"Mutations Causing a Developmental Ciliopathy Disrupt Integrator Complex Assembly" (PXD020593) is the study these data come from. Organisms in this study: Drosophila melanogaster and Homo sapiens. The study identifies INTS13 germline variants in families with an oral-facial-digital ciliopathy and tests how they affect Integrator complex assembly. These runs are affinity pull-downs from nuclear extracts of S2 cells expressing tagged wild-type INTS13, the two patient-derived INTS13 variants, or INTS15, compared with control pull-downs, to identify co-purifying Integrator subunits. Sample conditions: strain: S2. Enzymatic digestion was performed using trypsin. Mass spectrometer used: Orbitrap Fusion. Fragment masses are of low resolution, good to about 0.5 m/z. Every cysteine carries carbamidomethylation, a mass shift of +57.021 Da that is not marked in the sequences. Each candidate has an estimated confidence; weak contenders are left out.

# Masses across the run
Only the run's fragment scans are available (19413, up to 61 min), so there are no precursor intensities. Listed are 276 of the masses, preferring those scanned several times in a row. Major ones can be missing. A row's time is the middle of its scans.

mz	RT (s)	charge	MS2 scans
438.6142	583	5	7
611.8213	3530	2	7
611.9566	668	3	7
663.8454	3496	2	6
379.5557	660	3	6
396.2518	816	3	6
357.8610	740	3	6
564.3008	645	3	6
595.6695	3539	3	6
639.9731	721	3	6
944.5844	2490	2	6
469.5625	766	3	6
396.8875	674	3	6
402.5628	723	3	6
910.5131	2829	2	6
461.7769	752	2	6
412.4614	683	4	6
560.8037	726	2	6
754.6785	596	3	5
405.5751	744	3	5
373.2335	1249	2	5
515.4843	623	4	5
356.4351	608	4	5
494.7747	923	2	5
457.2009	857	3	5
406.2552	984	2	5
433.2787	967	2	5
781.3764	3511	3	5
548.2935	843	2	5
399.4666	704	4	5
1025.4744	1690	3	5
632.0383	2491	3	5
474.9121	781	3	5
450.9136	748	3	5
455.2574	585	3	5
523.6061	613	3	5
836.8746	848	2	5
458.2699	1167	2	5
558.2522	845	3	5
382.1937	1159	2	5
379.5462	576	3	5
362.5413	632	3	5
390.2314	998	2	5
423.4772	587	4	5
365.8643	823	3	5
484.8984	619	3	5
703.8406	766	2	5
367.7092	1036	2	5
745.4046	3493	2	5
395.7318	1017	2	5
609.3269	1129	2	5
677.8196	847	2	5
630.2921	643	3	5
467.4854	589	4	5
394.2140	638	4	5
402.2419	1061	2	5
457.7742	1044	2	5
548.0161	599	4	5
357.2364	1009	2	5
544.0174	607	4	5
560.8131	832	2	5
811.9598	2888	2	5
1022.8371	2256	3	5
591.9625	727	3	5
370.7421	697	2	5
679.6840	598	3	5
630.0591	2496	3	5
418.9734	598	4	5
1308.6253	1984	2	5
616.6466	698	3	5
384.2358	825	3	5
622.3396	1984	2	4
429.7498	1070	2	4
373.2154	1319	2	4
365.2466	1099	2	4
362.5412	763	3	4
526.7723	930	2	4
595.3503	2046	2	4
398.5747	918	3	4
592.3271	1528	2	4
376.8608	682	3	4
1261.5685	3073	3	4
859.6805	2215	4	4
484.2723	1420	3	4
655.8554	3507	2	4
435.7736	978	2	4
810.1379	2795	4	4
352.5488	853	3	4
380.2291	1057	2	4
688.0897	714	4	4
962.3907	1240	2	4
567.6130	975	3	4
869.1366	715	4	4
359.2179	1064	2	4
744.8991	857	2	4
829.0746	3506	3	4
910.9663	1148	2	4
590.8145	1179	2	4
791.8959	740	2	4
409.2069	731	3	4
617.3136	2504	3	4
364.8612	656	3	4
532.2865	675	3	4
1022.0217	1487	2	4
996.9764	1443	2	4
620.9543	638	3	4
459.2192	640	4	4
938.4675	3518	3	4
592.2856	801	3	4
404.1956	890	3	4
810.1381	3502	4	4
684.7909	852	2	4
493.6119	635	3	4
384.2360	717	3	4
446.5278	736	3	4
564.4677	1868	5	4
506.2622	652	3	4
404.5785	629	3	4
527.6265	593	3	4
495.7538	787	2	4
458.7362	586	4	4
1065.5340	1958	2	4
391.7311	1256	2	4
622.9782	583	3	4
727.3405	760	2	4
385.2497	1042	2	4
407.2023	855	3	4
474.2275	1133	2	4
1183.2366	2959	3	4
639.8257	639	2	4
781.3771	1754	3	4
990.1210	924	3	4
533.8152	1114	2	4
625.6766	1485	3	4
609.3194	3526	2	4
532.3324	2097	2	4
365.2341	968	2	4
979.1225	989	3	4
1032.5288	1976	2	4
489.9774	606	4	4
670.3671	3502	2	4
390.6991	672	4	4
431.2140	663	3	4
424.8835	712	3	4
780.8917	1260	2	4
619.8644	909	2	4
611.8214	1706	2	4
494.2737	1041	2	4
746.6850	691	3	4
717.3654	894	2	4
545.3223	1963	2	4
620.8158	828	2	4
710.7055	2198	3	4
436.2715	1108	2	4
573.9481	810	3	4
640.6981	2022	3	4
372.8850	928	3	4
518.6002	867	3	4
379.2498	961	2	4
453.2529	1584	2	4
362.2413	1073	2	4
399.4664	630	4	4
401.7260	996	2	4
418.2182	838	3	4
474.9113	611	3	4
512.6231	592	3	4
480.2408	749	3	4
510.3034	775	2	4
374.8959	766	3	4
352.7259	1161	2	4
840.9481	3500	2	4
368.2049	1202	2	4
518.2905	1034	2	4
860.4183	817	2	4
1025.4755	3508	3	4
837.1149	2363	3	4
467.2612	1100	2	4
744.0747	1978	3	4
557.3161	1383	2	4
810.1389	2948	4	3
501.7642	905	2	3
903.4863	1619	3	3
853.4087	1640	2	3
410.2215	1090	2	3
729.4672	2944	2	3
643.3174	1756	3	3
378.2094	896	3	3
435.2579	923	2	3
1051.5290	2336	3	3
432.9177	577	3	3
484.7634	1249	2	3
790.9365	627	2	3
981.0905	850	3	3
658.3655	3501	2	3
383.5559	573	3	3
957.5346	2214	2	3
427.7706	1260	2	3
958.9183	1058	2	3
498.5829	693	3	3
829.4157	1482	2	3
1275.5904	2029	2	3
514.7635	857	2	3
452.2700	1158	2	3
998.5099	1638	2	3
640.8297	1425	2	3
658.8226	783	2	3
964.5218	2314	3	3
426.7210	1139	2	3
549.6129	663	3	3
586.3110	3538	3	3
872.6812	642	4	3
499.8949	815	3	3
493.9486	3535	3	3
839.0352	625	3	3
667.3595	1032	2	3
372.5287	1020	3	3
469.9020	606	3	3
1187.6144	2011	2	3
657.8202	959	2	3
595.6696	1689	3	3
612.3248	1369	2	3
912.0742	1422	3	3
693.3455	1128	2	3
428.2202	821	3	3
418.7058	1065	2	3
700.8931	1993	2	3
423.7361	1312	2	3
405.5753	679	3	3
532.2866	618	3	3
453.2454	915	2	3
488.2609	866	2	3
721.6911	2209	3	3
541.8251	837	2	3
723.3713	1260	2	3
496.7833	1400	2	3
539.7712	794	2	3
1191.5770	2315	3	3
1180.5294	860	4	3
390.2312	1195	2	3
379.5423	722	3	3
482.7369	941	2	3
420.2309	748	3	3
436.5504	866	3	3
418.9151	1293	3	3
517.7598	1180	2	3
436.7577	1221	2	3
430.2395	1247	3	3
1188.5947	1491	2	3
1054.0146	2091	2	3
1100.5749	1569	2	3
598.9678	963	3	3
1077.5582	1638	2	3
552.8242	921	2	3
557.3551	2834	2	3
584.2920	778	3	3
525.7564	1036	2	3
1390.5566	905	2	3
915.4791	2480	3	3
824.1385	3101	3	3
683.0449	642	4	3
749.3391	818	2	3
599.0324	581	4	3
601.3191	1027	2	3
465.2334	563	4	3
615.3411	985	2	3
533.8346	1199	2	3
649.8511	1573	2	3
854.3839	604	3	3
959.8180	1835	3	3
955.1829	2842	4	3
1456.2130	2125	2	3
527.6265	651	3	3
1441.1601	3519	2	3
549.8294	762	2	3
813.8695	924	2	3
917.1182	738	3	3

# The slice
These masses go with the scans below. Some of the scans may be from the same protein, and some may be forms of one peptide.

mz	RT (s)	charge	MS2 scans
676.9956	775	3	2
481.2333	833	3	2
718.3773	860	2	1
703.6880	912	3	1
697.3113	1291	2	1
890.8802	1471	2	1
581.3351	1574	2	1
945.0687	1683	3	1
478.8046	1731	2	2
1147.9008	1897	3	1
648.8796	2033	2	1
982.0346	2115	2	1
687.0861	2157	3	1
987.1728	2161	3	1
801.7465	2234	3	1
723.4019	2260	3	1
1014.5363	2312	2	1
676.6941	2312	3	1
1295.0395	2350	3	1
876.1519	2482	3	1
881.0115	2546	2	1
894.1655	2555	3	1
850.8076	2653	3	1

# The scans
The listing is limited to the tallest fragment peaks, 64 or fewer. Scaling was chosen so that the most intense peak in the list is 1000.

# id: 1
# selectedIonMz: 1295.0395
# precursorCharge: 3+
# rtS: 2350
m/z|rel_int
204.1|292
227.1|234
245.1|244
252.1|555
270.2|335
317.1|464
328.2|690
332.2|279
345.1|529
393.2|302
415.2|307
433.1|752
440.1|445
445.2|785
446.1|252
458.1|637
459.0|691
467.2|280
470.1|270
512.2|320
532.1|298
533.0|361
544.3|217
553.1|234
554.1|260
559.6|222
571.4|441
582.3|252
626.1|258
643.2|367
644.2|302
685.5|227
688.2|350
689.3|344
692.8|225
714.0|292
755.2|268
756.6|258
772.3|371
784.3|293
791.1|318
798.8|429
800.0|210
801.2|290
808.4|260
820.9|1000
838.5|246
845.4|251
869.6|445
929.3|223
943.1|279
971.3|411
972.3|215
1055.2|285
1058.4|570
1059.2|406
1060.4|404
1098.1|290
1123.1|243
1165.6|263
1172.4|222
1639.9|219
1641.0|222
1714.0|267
Peak assignments:
204.1: y2 +GK
332.2: y3 +Q
445.2: y4 +L
544.3: y5 +V
643.2: y6 +V
971.3: y9 +QAE
1058.4: y10 +S
1639.9: y15
345.1: b4
458.1: b5 +I
571.4: b6 +I
1123.1: b23(2+)
626.1: y6-17
440.1: b5-18
553.1: b6-18
845.4: a10
755.2: y7-17 or b9-17
772.3: y7 or b9
446.1: y4 iso1
972.3: y9 iso1
1059.2: y10 iso1
1641.0: y15 iso1
Candidates:
  STGVIIGGSTSSRPLVTVPATYVPEELISQAEVVLQGK, strong
From: E3 ubiquitin-protein ligase hyd (hyd, P51592)

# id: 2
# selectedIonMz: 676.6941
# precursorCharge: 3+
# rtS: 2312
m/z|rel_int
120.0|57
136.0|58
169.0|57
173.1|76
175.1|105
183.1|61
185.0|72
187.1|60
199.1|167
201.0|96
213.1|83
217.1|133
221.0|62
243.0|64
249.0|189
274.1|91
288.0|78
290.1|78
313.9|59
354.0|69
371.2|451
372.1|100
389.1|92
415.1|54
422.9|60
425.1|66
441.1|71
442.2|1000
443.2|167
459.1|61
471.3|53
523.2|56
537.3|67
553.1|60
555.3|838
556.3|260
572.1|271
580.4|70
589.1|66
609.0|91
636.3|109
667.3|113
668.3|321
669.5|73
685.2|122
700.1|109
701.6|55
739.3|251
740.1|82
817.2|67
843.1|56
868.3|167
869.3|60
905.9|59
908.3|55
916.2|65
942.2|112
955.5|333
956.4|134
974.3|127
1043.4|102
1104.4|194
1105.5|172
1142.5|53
Peak assignments:
175.1: y1 +R
274.1: y2 +V
371.2: y3 +P
442.2: y4 +A
555.3: y5 +I
668.3: y6 +L
739.3: y7 +A
868.3: y8 +E
955.5: y9 +S
201.0: b2 +IS
572.1: b5 +IEE
685.2: b6 +L
974.3: b8 +CE
183.1: b2-18
667.3: b6-18
1142.5: b10-18
636.3: b11-18(2+)
173.1: a2
415.1: a4
372.1: y3 iso1
556.3: y5 iso1
669.5: y6 iso1
740.1: y7 iso1
869.3: y8 iso1
956.4: y9 iso1
Candidates:
  ISIEELCEVSEALIAPVR, very strong
From: E3 ubiquitin-protein ligase hyd (hyd, P51592)

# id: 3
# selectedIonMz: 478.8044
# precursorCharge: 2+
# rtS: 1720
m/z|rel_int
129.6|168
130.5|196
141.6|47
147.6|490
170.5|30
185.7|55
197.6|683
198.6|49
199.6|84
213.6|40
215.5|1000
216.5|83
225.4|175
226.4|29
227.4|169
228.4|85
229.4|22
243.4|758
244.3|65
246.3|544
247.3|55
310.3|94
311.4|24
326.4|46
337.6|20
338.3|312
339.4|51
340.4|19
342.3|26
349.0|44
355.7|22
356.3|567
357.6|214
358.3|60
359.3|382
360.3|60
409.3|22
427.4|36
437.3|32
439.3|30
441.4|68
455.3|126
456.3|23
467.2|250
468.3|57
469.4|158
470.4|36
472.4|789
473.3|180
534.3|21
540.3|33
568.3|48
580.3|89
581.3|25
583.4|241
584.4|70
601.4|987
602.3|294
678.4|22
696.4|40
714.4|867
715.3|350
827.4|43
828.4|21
Peak assignments:
246.3: y2 +VK
359.3: y3 +L
472.4: y4 +L
601.4: y5 +E
714.4: y6 +L
243.4: b2 +EL
356.3: b3 +L
342.3: y3-17
455.3: y4-17
583.4: y5-18
338.3: b3-18
467.2: b4-18
580.3: b5-18
360.3: y3 iso1
456.3: y4-17 iso1
468.3: b4-18 iso1
473.3: y4 iso1
581.3: b5-18 iso1
602.3: y5 iso1
715.3: y6 iso1
Candidates:
  ELLELLVK, strong
From: Integrator complex subunit 4 (IntS4, Q9W3E1)

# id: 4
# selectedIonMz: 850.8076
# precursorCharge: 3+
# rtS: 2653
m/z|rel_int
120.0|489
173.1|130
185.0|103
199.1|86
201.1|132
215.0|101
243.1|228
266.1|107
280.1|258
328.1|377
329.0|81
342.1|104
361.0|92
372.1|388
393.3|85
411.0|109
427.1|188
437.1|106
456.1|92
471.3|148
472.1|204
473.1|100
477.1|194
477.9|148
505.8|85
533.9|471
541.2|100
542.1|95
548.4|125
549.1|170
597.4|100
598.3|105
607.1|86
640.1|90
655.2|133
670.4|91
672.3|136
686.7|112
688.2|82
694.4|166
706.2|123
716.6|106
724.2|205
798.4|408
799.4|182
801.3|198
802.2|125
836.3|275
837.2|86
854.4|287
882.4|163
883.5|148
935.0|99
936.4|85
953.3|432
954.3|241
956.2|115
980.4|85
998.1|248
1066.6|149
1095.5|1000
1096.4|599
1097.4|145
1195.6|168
Peak assignments:
372.1: y3 +PQK
471.3: y4 +V
798.4: y7 +PTE
456.1: y8(2+) +L
1095.5: y10 +PS
548.4: y10(2+)
956.2: y17(2+)
541.2: b5
854.4: b8 +VTL
953.3: b9 +V
1066.6: b10 +L
533.9: b10(2+)
1195.6: b11 +E
598.3: b11(2+)
672.3: b12(2+) +F
980.4: y9-18
724.2: b7-17
936.4: b9-17
120.0: immonium F
954.3: b9 iso1
1096.4: y10 iso1
Candidates:
  NPETVVTLVLEFLPSLPTEVPQK, very strong
From: Symplekin (Sym, Q8MSU4)

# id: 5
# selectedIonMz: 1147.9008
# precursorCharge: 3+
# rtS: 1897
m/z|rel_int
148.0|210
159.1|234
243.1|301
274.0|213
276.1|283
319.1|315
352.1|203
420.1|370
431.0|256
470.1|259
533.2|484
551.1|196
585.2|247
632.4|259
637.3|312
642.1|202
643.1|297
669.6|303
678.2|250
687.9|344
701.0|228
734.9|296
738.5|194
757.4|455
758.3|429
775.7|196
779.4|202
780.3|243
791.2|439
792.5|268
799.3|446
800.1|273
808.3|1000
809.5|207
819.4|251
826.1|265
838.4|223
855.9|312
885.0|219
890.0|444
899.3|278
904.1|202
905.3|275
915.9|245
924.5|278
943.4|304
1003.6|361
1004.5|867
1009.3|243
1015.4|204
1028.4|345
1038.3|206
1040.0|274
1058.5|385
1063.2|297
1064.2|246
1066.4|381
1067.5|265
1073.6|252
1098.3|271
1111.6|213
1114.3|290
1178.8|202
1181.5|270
Peak assignments:
319.1: y3 +TAK
420.1: y4 +T
533.2: y5 +L
632.4: y6 +V
779.4: y7 +F
1009.3: y9 +TE
1066.4: y10 +G
1181.5: y11 +D
243.1: b2 +EL
551.1: b10(2+)
701.0: b13(2+) +GEI
808.3: b15(2+) +NT
855.9: y25(3+) or b16-18(2+)
1067.5: y10 iso1
Candidates:
  ELVETFTGHSGEINTISSVASTDGTEFVLTTAK, strong
From: RE25260p (CG2396, Q8SXT6)

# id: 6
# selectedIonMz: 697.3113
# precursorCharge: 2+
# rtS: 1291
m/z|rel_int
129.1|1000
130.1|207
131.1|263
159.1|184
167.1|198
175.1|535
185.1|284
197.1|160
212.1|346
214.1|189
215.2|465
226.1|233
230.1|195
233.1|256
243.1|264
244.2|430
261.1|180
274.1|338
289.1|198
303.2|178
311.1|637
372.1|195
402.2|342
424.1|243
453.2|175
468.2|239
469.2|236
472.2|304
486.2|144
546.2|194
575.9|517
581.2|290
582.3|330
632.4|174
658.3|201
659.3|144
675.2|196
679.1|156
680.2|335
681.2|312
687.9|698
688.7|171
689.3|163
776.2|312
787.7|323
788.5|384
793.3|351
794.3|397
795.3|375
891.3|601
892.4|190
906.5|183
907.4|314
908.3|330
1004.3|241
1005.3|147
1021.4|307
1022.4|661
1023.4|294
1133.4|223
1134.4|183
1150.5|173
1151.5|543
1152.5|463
Peak assignments:
175.1: y1 +R
546.2: y4 +ELE
675.2: y5 +E
776.2: y6 +T
891.3: y7 +D
1004.3: y8 +L
1133.4: y9 +E
261.1: b2 +EM
658.3: y5-17
243.1: b2-18
372.1: b3-18
233.1: a2
687.9: precursor-18(2+)
892.4: y7 iso1
1005.3: y8 iso1
1134.4: y9 iso1
Candidates:
  EMELDTEELER, strong
From: Symplekin (Sym, Q8MSU4)

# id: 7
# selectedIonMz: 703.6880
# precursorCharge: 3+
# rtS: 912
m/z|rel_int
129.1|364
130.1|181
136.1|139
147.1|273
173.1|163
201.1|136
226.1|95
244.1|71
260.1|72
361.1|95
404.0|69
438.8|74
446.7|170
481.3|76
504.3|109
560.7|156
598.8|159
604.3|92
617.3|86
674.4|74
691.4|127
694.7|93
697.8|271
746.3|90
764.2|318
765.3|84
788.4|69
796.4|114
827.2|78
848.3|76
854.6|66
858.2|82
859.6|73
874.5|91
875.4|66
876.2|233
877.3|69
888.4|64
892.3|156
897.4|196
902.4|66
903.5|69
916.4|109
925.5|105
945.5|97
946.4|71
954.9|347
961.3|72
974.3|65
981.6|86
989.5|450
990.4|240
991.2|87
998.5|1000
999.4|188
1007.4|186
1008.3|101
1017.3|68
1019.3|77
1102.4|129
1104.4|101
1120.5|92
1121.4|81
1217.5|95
Peak assignments:
147.1: y1 +K
260.1: y2 +I
361.1: y3 +T
604.3: y5 +NE
764.2: y6 +C
892.3: y7 +K
446.7: y7(2+)
1007.4: y8 +D
504.3: y8(2+)
1120.5: y9 +L
560.7: y9(2+)
796.4: y13(2+)
897.4: y15(2+) +SD
598.8: y15(3+)
954.9: y16(2+) +D
998.5: y17(2+) +S
201.1: b2 +IS
876.2: b8
438.8: b8(2+)
989.5: b9 +I
1102.4: b10 +L
1217.5: b11 +D
925.5: b16(2+)
129.1: y1-18
746.3: y6-18
888.4: y15-18(2+)
916.4: b16-18(2+)
173.1: a2
848.3: a8
617.3: y10(2+) or b16(3+)
697.8: precursor-18(3+)
765.3: y6 iso1
877.3: b8 iso1
1008.3: y8 iso1
1121.4: y9 iso1
Candidates:
  ISDSDRTTILDKCNETIK, very strong
From: Heat shock 70 kDa protein cognate 4 (Hsc70-4, P11147)

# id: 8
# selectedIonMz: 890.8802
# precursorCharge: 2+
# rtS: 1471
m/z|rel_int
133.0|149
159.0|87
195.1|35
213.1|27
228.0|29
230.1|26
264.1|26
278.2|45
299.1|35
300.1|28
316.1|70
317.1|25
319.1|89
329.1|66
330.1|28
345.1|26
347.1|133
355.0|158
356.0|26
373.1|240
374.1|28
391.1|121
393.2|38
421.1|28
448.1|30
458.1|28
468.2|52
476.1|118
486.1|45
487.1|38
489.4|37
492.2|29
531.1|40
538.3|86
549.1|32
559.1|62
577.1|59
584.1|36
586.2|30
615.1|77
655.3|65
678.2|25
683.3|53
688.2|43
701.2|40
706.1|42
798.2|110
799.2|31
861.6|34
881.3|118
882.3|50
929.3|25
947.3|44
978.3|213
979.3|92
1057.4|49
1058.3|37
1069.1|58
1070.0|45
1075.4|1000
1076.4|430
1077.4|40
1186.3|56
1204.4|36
Peak assignments:
278.2: y2 +MK
393.2: y3 +D
492.2: y4 +V
655.3: y5 +Y
881.3: y7 +PE
978.3: y8 +P
1075.4: y9 +P
538.3: y9(2+)
1204.4: y10 +E
391.1: b3 +ETC
577.1: b4 +W
706.1: b5 +E
1057.4: y9-18
213.1: b2-18
373.1: b3-18
559.1: b4-18
688.2: b5-18
549.1: a4
678.2: a5
159.0: immonium W
374.1: b3-18 iso1
1076.4: y9 iso1
Candidates:
  ETCWEPPPEYVDMK, very strong
From: LD24714p (Prp40, Q9VQK5)

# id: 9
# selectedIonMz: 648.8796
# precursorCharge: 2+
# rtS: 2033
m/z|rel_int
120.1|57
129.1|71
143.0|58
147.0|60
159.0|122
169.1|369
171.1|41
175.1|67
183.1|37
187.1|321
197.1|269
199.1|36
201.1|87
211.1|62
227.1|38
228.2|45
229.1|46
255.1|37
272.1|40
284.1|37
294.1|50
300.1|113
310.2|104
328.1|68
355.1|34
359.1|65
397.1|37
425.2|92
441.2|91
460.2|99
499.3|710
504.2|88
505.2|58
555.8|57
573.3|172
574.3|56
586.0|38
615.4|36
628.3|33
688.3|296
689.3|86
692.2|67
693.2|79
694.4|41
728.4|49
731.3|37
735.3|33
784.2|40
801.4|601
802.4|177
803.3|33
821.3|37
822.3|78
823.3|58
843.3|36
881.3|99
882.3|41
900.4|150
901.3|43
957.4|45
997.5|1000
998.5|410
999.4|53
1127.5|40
Peak assignments:
175.1: y1 +R
359.1: y3 +AL
460.2: y4 +T
573.3: y5 +I
688.3: y6 +D
801.4: y7 +L
900.4: y8 +V
997.5: y9 +P
499.3: y9(2+)
555.8: y10(2+) +L
187.1: b2 +DA
300.1: b3 +L
397.1: b4 +P
169.1: b2-18
159.0: a2
272.1: a3
574.3: y5 iso1
689.3: y6 iso1
802.4: y7 iso1
901.3: y8 iso1
998.5: y9 iso1
Candidates:
  DALPVLDITALR, very strong
From: E3 ubiquitin-protein ligase hyd (hyd, P51592)

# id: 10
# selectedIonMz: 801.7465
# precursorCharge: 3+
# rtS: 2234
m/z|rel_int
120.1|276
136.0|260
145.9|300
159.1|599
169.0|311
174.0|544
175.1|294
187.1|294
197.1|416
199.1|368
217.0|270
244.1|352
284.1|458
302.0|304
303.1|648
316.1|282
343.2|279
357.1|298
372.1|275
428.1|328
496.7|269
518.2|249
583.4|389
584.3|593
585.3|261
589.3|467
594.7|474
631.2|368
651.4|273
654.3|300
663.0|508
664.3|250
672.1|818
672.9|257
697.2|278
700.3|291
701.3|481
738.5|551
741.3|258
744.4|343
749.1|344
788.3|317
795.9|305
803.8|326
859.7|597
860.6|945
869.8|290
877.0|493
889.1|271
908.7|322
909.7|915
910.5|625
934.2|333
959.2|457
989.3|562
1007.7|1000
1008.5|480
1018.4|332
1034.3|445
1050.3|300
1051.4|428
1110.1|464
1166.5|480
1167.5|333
Peak assignments:
1034.3: y9
518.2: y9(2+)
738.5: y14(2+)
859.7: y16(2+) +NE
909.7: y17(2+) +V
959.2: y18(2+) +V
1007.7: y19(2+) +P
672.1: y19(3+)
1051.4: y20(2+) +S
701.3: y20(3+)
174.0: b1 +(ac)-M
303.1: b2 +E
343.2: b6(2+)
372.1: b3-18
145.9: a1
795.9: precursor-18(3+)
120.1: immonium F
Candidates:
  (ac)-MESPVVNEVAASLGGEKLEVFR, strong
From: Deterin (Det, Q9VEM2)

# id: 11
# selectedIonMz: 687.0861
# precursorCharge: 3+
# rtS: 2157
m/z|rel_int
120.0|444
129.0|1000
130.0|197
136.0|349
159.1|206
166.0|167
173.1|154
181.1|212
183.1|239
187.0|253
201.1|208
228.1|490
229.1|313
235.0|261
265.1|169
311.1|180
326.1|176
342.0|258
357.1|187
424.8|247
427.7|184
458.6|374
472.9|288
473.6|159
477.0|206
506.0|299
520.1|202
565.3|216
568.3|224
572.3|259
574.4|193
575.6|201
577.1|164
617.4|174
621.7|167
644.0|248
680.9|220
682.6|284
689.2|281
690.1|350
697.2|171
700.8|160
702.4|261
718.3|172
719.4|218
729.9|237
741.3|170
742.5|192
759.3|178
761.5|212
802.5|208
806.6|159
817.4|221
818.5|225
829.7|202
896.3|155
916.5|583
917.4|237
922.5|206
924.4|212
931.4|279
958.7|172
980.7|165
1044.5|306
Peak assignments:
718.3: y6
817.4: y7 +V
931.4: y8 +N
1044.5: y9 +I
572.3: y10(2+) +V
427.7: y11(3+) +H
689.2: y12(2+) +P
802.5: y14(2+) +LL
980.7: y17(2+) +KVE
228.1: b2 +VK
682.6: b6
458.6: b8(2+) +PH
565.3: b10(2+) +VI
621.7: b11(2+) +N
916.5: b8 or y16(2+)
Candidates:
  VKVELLPHVINVVSMLLR, very strong
From: Symplekin (Sym, Q8MSU4)

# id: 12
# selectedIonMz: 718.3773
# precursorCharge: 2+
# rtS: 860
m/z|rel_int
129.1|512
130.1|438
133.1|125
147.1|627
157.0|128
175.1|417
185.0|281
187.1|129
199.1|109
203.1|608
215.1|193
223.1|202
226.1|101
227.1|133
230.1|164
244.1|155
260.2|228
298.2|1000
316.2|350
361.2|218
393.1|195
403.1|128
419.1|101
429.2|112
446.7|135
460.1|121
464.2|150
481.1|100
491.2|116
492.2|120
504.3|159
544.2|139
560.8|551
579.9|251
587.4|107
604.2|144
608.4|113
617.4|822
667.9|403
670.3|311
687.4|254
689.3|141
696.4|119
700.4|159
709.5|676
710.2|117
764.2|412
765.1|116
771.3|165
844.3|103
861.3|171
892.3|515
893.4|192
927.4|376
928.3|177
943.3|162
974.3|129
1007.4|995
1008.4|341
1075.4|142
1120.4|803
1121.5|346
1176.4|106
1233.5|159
Relative to scan 7, this peptide measures about 673.30 Da lighter. The peaks in common include that scan's y5, y6, y7, y7(2+), y8, y8(2+), y9 and y9(2+). Shifted by that mass: scan 7's b8 to 203.1 (b2 here), b9 to 316.2 (b3 here), b10 to 429.2 (b4 here), b11 to 544.2 (b5 here).
Peak assignments:
147.1: y1 +K
260.2: y2 +I
361.2: y3 +T
604.2: y5 +NE
764.2: y6 +C
892.3: y7 +K
446.7: y7(2+)
1007.4: y8 +D
504.3: y8(2+)
1120.4: y9 +L
560.8: y9(2+)
1233.5: y10 +I
617.4: y10(2+)
667.9: y11(2+) +T
203.1: b2 +TT
316.2: b3 +I
429.2: b4 +L
544.2: b5 +D
1075.4: b9
1176.4: b10 +T
129.1: y1-18
185.0: b2-18
298.2: b3-18
175.1: a2
709.5: precursor-18(2+)
765.1: y6 iso1
893.4: y7 iso1
1008.4: y8 iso1
1121.5: y9 iso1
Candidates:
  TTILDKCNETIK, very strong
From: Heat shock 70 kDa protein cognate 4 (Hsc70-4, P11147)

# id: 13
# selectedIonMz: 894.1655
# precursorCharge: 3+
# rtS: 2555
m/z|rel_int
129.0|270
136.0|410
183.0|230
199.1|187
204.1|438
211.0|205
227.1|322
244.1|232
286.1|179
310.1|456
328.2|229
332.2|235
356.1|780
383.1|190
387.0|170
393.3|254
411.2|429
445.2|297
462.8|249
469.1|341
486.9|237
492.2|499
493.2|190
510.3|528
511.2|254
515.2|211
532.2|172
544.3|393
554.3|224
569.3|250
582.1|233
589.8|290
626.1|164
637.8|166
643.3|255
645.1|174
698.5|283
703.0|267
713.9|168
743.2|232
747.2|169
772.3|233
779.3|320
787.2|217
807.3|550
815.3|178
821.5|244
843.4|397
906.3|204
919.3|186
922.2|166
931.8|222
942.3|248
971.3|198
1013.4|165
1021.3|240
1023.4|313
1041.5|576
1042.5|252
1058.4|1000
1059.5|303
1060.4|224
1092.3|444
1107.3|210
Against scan 1, this peptide measures about 1202.62 Da lighter. Shared peaks include that scan's y2, y3, y4, y5, y6 and y10.
Peak assignments:
204.1: y2 +GK
332.2: y3 +Q
445.2: y4 +L
544.3: y5 +V
643.3: y6 +V
843.4: y8 +AE
1058.4: y10 +SQ
211.0: b2 +PL
310.1: b3 +V
411.2: b4 +T
510.3: b5 +V
779.3: b8 +PAT
1041.5: b10 +YV
129.0: y1-18
492.2: b5-18
183.0: a2
772.3: y7 or y14(2+)
942.3: b9 or y17-18(2+)
136.0: immonium Y
493.2: b5-18 iso1
1042.5: b10 iso1
1059.5: y10 iso1
Candidates:
  PLVTVPATYVPEELISQAEVVLQGK, very strong
From: E3 ubiquitin-protein ligase hyd (hyd, P51592)

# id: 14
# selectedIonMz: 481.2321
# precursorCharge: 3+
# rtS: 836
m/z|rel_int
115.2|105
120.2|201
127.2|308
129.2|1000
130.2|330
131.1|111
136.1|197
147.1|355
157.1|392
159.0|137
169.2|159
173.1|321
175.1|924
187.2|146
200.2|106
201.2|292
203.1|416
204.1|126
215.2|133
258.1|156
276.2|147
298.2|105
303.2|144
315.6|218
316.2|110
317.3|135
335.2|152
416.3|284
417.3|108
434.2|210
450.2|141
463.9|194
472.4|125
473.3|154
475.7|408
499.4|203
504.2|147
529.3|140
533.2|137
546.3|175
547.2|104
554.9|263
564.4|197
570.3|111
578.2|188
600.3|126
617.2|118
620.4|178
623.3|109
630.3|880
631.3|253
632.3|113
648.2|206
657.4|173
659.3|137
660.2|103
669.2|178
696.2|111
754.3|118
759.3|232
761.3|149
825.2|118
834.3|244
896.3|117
Peak assignments:
147.1: y1 +K
276.2: y2 +E
504.2: y4 +EV
617.2: y5 +I
754.3: y6 +H
499.4: y8(2+) +NE
620.4: y10(2+) +IE
203.1: b2 +SD
316.2: b3 +I
825.2: b7
648.2: b11(2+)
129.2: y1-18
258.1: y2-18
600.3: y5-17
298.2: b3-18
175.1: a2
Candidates:
  SDIENEHIEVEK, very strong
From: LD24714p (Prp40, Q9VQK5)

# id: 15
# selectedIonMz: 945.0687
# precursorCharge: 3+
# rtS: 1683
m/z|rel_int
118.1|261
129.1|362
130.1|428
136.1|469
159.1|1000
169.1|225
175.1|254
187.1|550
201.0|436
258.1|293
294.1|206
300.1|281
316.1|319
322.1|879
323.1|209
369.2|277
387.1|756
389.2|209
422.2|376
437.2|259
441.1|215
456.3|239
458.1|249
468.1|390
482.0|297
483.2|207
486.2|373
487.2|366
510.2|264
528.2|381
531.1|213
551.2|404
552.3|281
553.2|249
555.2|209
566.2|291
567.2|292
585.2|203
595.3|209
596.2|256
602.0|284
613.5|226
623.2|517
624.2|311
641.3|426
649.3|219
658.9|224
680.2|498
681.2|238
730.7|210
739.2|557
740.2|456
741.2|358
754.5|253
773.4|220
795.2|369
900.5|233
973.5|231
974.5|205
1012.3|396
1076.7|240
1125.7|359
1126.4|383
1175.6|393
Peak assignments:
175.1: y1 +R
322.1: y2 +F
437.2: y3 +D
566.2: y4 +E
623.2: y5 +G
680.2: y6 +G
795.2: y7 +D
1012.3: y9 +GC
1126.4: y10 +N
649.3: y12(2+) +GN
730.7: y13(2+) +Y
201.0: b2 +LS
528.2: b5 +QQA
641.3: b6 +L
754.5: b7 +I
510.2: b5-18
136.1: immonium Y
159.1: immonium W
681.2: y6 iso1
Candidates:
  LSQQALIDCSWAYGNNGCDGGEDFR, very strong
From: 26-29kD-proteinase (CtsK1, Q9V3U6)

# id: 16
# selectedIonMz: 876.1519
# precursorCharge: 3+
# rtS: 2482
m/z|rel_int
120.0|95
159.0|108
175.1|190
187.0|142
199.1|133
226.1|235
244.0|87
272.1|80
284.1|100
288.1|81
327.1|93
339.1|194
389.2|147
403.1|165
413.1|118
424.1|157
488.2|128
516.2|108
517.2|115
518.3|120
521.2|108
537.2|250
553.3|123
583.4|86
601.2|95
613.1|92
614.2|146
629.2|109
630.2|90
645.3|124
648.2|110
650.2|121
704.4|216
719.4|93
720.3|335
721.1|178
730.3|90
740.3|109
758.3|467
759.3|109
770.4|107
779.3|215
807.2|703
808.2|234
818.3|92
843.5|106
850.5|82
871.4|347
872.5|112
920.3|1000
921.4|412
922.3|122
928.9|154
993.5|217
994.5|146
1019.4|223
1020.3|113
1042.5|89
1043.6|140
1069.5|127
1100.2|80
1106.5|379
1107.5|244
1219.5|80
Peak assignments:
175.1: y1 +R
288.1: y2 +L
389.2: y3 +T
518.3: y4 +E
720.3: y6 +SD
807.2: y7 +S
920.3: y8 +I
1019.4: y9 +V
1106.5: y10 +S
1219.5: y11 +L
779.3: y14(2+) +PQL
272.1: b3 +ITG
403.1: b4 +M
516.2: b5 +L
758.3: b7 +LE
871.4: b8 +I
1069.5: b10 +PT
704.4: b13(2+) +PQL
740.3: b7-18
187.0: a2
244.0: a3
488.2: a5
730.3: a7
721.1: y6 iso1
759.3: b7 iso1
808.2: y7 iso1
872.5: b8 iso1
921.4: y8 iso1
1020.3: y9 iso1
1107.5: y10 iso1
Candidates:
  ITGMLLEIPTPQLLSVISSDETLR, very strong
From: E3 ubiquitin-protein ligase hyd (hyd, P51592)

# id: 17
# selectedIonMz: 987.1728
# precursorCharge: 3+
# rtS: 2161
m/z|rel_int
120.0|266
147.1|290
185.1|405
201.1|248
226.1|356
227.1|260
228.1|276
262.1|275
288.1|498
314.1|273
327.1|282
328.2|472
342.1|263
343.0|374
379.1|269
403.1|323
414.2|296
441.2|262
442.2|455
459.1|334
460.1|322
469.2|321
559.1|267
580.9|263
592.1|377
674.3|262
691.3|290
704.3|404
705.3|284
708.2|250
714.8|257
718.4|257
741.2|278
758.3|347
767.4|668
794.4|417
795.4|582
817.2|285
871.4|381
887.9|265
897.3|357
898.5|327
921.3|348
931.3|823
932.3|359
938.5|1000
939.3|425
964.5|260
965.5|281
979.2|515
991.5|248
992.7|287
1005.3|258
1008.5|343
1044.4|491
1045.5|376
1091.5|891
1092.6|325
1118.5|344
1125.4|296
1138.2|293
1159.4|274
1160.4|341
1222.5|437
Peak assignments:
288.1: y2 +LR
403.1: y3 +D
704.3: y6 +TAE
817.2: y7 +L
931.3: y8 +N
795.4: y14(2+)
741.2: b7
897.3: b9 +GV
1159.4: b11 +FD
314.1: b3 or b6(2+)
1044.4: y9 or b10
120.0: immonium F
932.3: y8 iso1
Candidates:
  ALEALKDGVFDVLPDNSMINLTAEDLR, strong
From: E3 ubiquitin-protein ligase hyd (hyd, P51592)

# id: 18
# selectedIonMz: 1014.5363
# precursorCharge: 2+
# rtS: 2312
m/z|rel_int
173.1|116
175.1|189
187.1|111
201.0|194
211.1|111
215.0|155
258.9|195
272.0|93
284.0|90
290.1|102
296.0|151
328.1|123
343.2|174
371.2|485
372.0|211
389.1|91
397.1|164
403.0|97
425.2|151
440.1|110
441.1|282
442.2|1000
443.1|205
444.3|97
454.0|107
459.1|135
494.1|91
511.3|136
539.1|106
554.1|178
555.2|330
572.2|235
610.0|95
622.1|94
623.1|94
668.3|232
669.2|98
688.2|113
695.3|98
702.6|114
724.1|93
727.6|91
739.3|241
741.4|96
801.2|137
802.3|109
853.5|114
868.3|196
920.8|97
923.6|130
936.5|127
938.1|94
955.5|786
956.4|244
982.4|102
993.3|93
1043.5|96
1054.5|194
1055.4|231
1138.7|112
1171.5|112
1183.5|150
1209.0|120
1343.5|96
The same neutral mass as scan 2, at another charge and at about the same time. Recurring here: scan 2's y1, y3, y4, y5, y6, y7, y8 and y9.
Peak assignments:
175.1: y1 +R
371.2: y3 +PV
442.2: y4 +A
555.2: y5 +I
668.3: y6 +L
739.3: y7 +A
868.3: y8 +E
955.5: y9 +S
1054.5: y10 +V
1183.5: y11 +E
1343.5: y12 +C
201.0: b2 +IS
572.2: b5 +IEE
296.0: b3-18
554.1: b5-18
1055.4: b9-18
173.1: a2
425.2: b4-18 or y4-17
669.2: y6 iso1
Candidates:
  ISIEELCEVSEALIAPVR, very strong
From: E3 ubiquitin-protein ligase hyd (hyd, P51592)

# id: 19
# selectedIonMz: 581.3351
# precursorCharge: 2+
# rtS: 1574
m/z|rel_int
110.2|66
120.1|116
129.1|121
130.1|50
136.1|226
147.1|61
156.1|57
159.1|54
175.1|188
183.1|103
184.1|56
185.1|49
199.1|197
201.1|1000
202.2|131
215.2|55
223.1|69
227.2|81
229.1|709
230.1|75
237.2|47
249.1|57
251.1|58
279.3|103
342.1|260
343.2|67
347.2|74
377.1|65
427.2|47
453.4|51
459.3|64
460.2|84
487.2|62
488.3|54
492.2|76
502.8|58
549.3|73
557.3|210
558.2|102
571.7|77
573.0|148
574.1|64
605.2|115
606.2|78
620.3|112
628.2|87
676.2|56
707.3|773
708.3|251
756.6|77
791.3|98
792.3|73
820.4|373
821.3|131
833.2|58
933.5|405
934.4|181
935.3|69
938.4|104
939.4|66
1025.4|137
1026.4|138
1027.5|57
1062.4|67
Peak assignments:
175.1: y1 +R
549.3: y4 +NFI
620.3: y5 +A
707.3: y6 +S
820.4: y7 +I
933.5: y8 +L
229.1: b2 +VE
342.1: b3 +L
201.1: a2
427.2: a4
120.1: immonium F
708.3: y6 iso1
821.3: y7 iso1
934.4: y8 iso1
Candidates:
  VELISANFIR, very strong
From: E3 ubiquitin-protein ligase hyd (hyd, P51592)

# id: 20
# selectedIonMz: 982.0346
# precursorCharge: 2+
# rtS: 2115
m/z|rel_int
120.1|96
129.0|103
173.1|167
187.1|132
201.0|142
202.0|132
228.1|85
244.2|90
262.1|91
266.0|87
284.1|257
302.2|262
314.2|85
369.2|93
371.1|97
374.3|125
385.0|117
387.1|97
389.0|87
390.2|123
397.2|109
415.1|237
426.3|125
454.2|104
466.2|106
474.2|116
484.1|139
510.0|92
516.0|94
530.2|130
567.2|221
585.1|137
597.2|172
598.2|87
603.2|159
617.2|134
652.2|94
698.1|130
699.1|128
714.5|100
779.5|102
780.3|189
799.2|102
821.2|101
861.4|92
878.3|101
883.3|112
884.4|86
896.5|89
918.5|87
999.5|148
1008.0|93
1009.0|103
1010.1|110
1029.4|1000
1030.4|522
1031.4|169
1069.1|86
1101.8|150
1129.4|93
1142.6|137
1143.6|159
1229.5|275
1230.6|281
Peak assignments:
374.3: y3 +NLK
530.2: y5 +GV
617.2: y6 +S
861.4: y8 +ML
1029.4: y10 +PA
1142.6: y11 +L
1229.5: y12 +S
201.0: b2 +SI
302.2: b3 +T
821.2: b8
129.0: y1-18
284.1: b3-18
415.1: b4-18
603.2: b6-18
173.1: a2
1030.4: y10 iso1
Candidates:
  SITMSTISLPAMLSGVNLK, very strong
From: E3 ubiquitin-protein ligase hyd (hyd, P51592)

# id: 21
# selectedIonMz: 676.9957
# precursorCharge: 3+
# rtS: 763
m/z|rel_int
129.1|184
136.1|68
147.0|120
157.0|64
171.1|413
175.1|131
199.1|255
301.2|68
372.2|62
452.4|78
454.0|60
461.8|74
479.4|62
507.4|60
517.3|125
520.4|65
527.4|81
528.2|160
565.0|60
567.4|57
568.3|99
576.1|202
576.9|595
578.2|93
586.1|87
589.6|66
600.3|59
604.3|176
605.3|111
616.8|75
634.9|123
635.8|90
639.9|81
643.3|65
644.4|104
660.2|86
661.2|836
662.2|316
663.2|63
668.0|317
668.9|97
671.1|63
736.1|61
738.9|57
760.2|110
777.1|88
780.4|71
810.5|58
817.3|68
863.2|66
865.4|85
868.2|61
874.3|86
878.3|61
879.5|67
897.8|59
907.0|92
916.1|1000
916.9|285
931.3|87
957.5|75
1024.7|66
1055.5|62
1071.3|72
Peak assignments:
175.1: y1 +R
517.3: y5
604.3: y6 +S
661.2: y7 +G
760.2: y8 +V
817.3: y9 +G
874.3: y10 +G
931.3: y11 +G
916.1: y20(2+)
199.1: b2 +TP
780.4: b7
578.2: b12(2+)
878.3: b20(2+)
157.0: y1-18
907.0: y20-18(2+)
171.1: a2
136.1: immonium Y
662.2: y7 iso1
Candidates:
  TPPPSHYSSSGGGGVGSGSVVR, very strong
From: Cyclin-dependent kinase 12 (Cdk12, Q9VP22)

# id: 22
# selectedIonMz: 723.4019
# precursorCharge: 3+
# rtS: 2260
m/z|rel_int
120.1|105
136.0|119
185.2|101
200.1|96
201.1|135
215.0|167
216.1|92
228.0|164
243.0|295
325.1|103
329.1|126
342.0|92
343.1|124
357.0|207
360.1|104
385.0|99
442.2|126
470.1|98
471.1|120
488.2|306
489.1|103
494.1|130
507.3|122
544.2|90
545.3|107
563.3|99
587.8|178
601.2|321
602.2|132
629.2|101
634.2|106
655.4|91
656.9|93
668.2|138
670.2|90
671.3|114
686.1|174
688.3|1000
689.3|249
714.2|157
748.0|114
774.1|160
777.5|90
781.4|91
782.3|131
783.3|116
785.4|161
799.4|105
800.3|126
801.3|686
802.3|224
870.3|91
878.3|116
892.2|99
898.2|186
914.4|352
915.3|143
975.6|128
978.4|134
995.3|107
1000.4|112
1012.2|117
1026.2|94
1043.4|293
Peak assignments:
360.1: y3 +ANR
488.2: y4 +Q
601.2: y5 +L
688.3: y6 +S
801.3: y7 +L
914.4: y8 +I
1043.4: y9 +E
243.0: b2 +IE
357.0: b3 +N
470.1: b4 +L
686.1: b6 +DT
799.4: b7 +L
563.3: b10(2+) +VNL
343.1: y3-17
471.1: y4-17
671.3: y6-17
668.2: b6-18
782.3: b7-17
215.0: a2
329.1: a3
489.1: y4 iso1
602.2: y5 iso1
689.3: y6 iso1
802.3: y7 iso1
915.3: y8 iso1
Candidates:
  IENLDTLVNLEILSLQANR, very strong
From: Dynein axonemal assembly factor 1 homolog (sds22, Q9U3W5)

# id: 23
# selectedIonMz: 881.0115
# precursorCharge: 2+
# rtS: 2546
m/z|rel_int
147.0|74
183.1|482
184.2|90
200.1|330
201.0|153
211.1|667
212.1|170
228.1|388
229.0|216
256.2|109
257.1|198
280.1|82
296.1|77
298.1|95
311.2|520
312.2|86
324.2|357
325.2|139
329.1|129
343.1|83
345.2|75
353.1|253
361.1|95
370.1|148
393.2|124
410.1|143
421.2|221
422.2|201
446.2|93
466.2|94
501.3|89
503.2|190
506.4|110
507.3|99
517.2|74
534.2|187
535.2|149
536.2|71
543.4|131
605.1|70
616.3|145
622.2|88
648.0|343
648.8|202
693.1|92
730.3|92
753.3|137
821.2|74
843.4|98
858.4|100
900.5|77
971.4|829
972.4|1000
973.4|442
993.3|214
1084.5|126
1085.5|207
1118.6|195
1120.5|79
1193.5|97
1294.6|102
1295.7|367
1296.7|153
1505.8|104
Peak assignments:
147.0: y1 +K
345.2: y3 +VV
446.2: y4 +T
503.2: y5 +G
616.3: y6 +L
858.4: y8 +EI
971.4: y9 +L
1118.6: y10 +F
228.1: b2 +NL
329.1: b3 +T
211.1: b2-17
311.2: b3-18
410.1: b4-18
200.1: a2
Candidates:
  NLTVSQFLEILGTVVK, very strong
From: Deterin (Det, Q9VEM2)

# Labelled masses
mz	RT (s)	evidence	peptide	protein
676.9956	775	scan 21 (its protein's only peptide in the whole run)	TPPPSHYSSSGGGGVGSGSVVR	Cdk12 (rests on one peptide)
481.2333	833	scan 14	SDIENEHIEVEK	Prp40
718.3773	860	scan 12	TTILDKCNETIK	Hsc70-4
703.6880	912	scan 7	ISDSDRTTILDKCNETIK	Hsc70-4
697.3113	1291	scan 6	EMELDTEELER	Sym
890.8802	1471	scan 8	ETCWEPPPEYVDMK	Prp40
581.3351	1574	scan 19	VELISANFIR	hyd
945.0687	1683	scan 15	LSQQALIDCSWAYGNNGCDGGEDFR	CtsK1
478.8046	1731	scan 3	ELLELLVK	IntS4
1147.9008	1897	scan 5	ELVETFTGHSGEINTISSVASTDGTEFVLTTAK	RE25260p (Q8SXT6)
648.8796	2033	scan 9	DALPVLDITALR	hyd
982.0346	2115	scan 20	SITMSTISLPAMLSGVNLK	hyd
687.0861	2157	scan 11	VKVELLPHVINVVSMLLR	Sym
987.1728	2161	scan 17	ALEALKDGVFDVLPDNSMINLTAEDLR	hyd
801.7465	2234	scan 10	(ac)-MESPVVNEVAASLGGEKLEVFR	Det
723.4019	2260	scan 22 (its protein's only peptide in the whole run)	IENLDTLVNLEILSLQANR	sds22 (rests on one peptide)
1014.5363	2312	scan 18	ISIEELCEVSEALIAPVR	hyd
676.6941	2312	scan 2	ISIEELCEVSEALIAPVR	hyd
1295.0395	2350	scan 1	STGVIIGGSTSSRPLVTVPATYVPEELISQAEVVLQGK	hyd
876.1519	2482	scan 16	ITGMLLEIPTPQLLSVISSDETLR	hyd
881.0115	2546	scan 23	NLTVSQFLEILGTVVK	Det
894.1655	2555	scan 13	PLVTVPATYVPEELISQAEVVLQGK	hyd
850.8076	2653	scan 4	NPETVVTLVLEFLPSLPTEVPQK	Sym

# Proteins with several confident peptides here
- Scans 1, 2, 9, 13, 16, 17, 18, 19 and 20: 8 peptides of E3 ubiquitin-protein ligase hyd (hyd, P51592). These scans cover residues 133-170, 414-423, 877-895, 1528-1545, 1942-1953, 2523-2546 and 2736-2762 of its 2885 residues.
- Scans 4, 6 and 11: 3 peptides of Symplekin (Sym, Q8MSU4). These scans cover residues 96-113, 370-380 and 399-421 of its 1165 residues.
- Scans 7 and 12: 2 peptides of Heat shock 70 kDa protein cognate 4 (Hsc70-4, P11147). These scans cover residues 562-579 of its 651 residues.
- Scans 8 and 14: 2 peptides of LD24714p (Prp40, Q9VQK5). These scans cover residues 116-129 and 664-675 of its 806 residues.
- Scans 10 and 23: 2 peptides of Deterin (Det, Q9VEM2). These scans cover residues 1-22 and 108-123 of its 153 residues.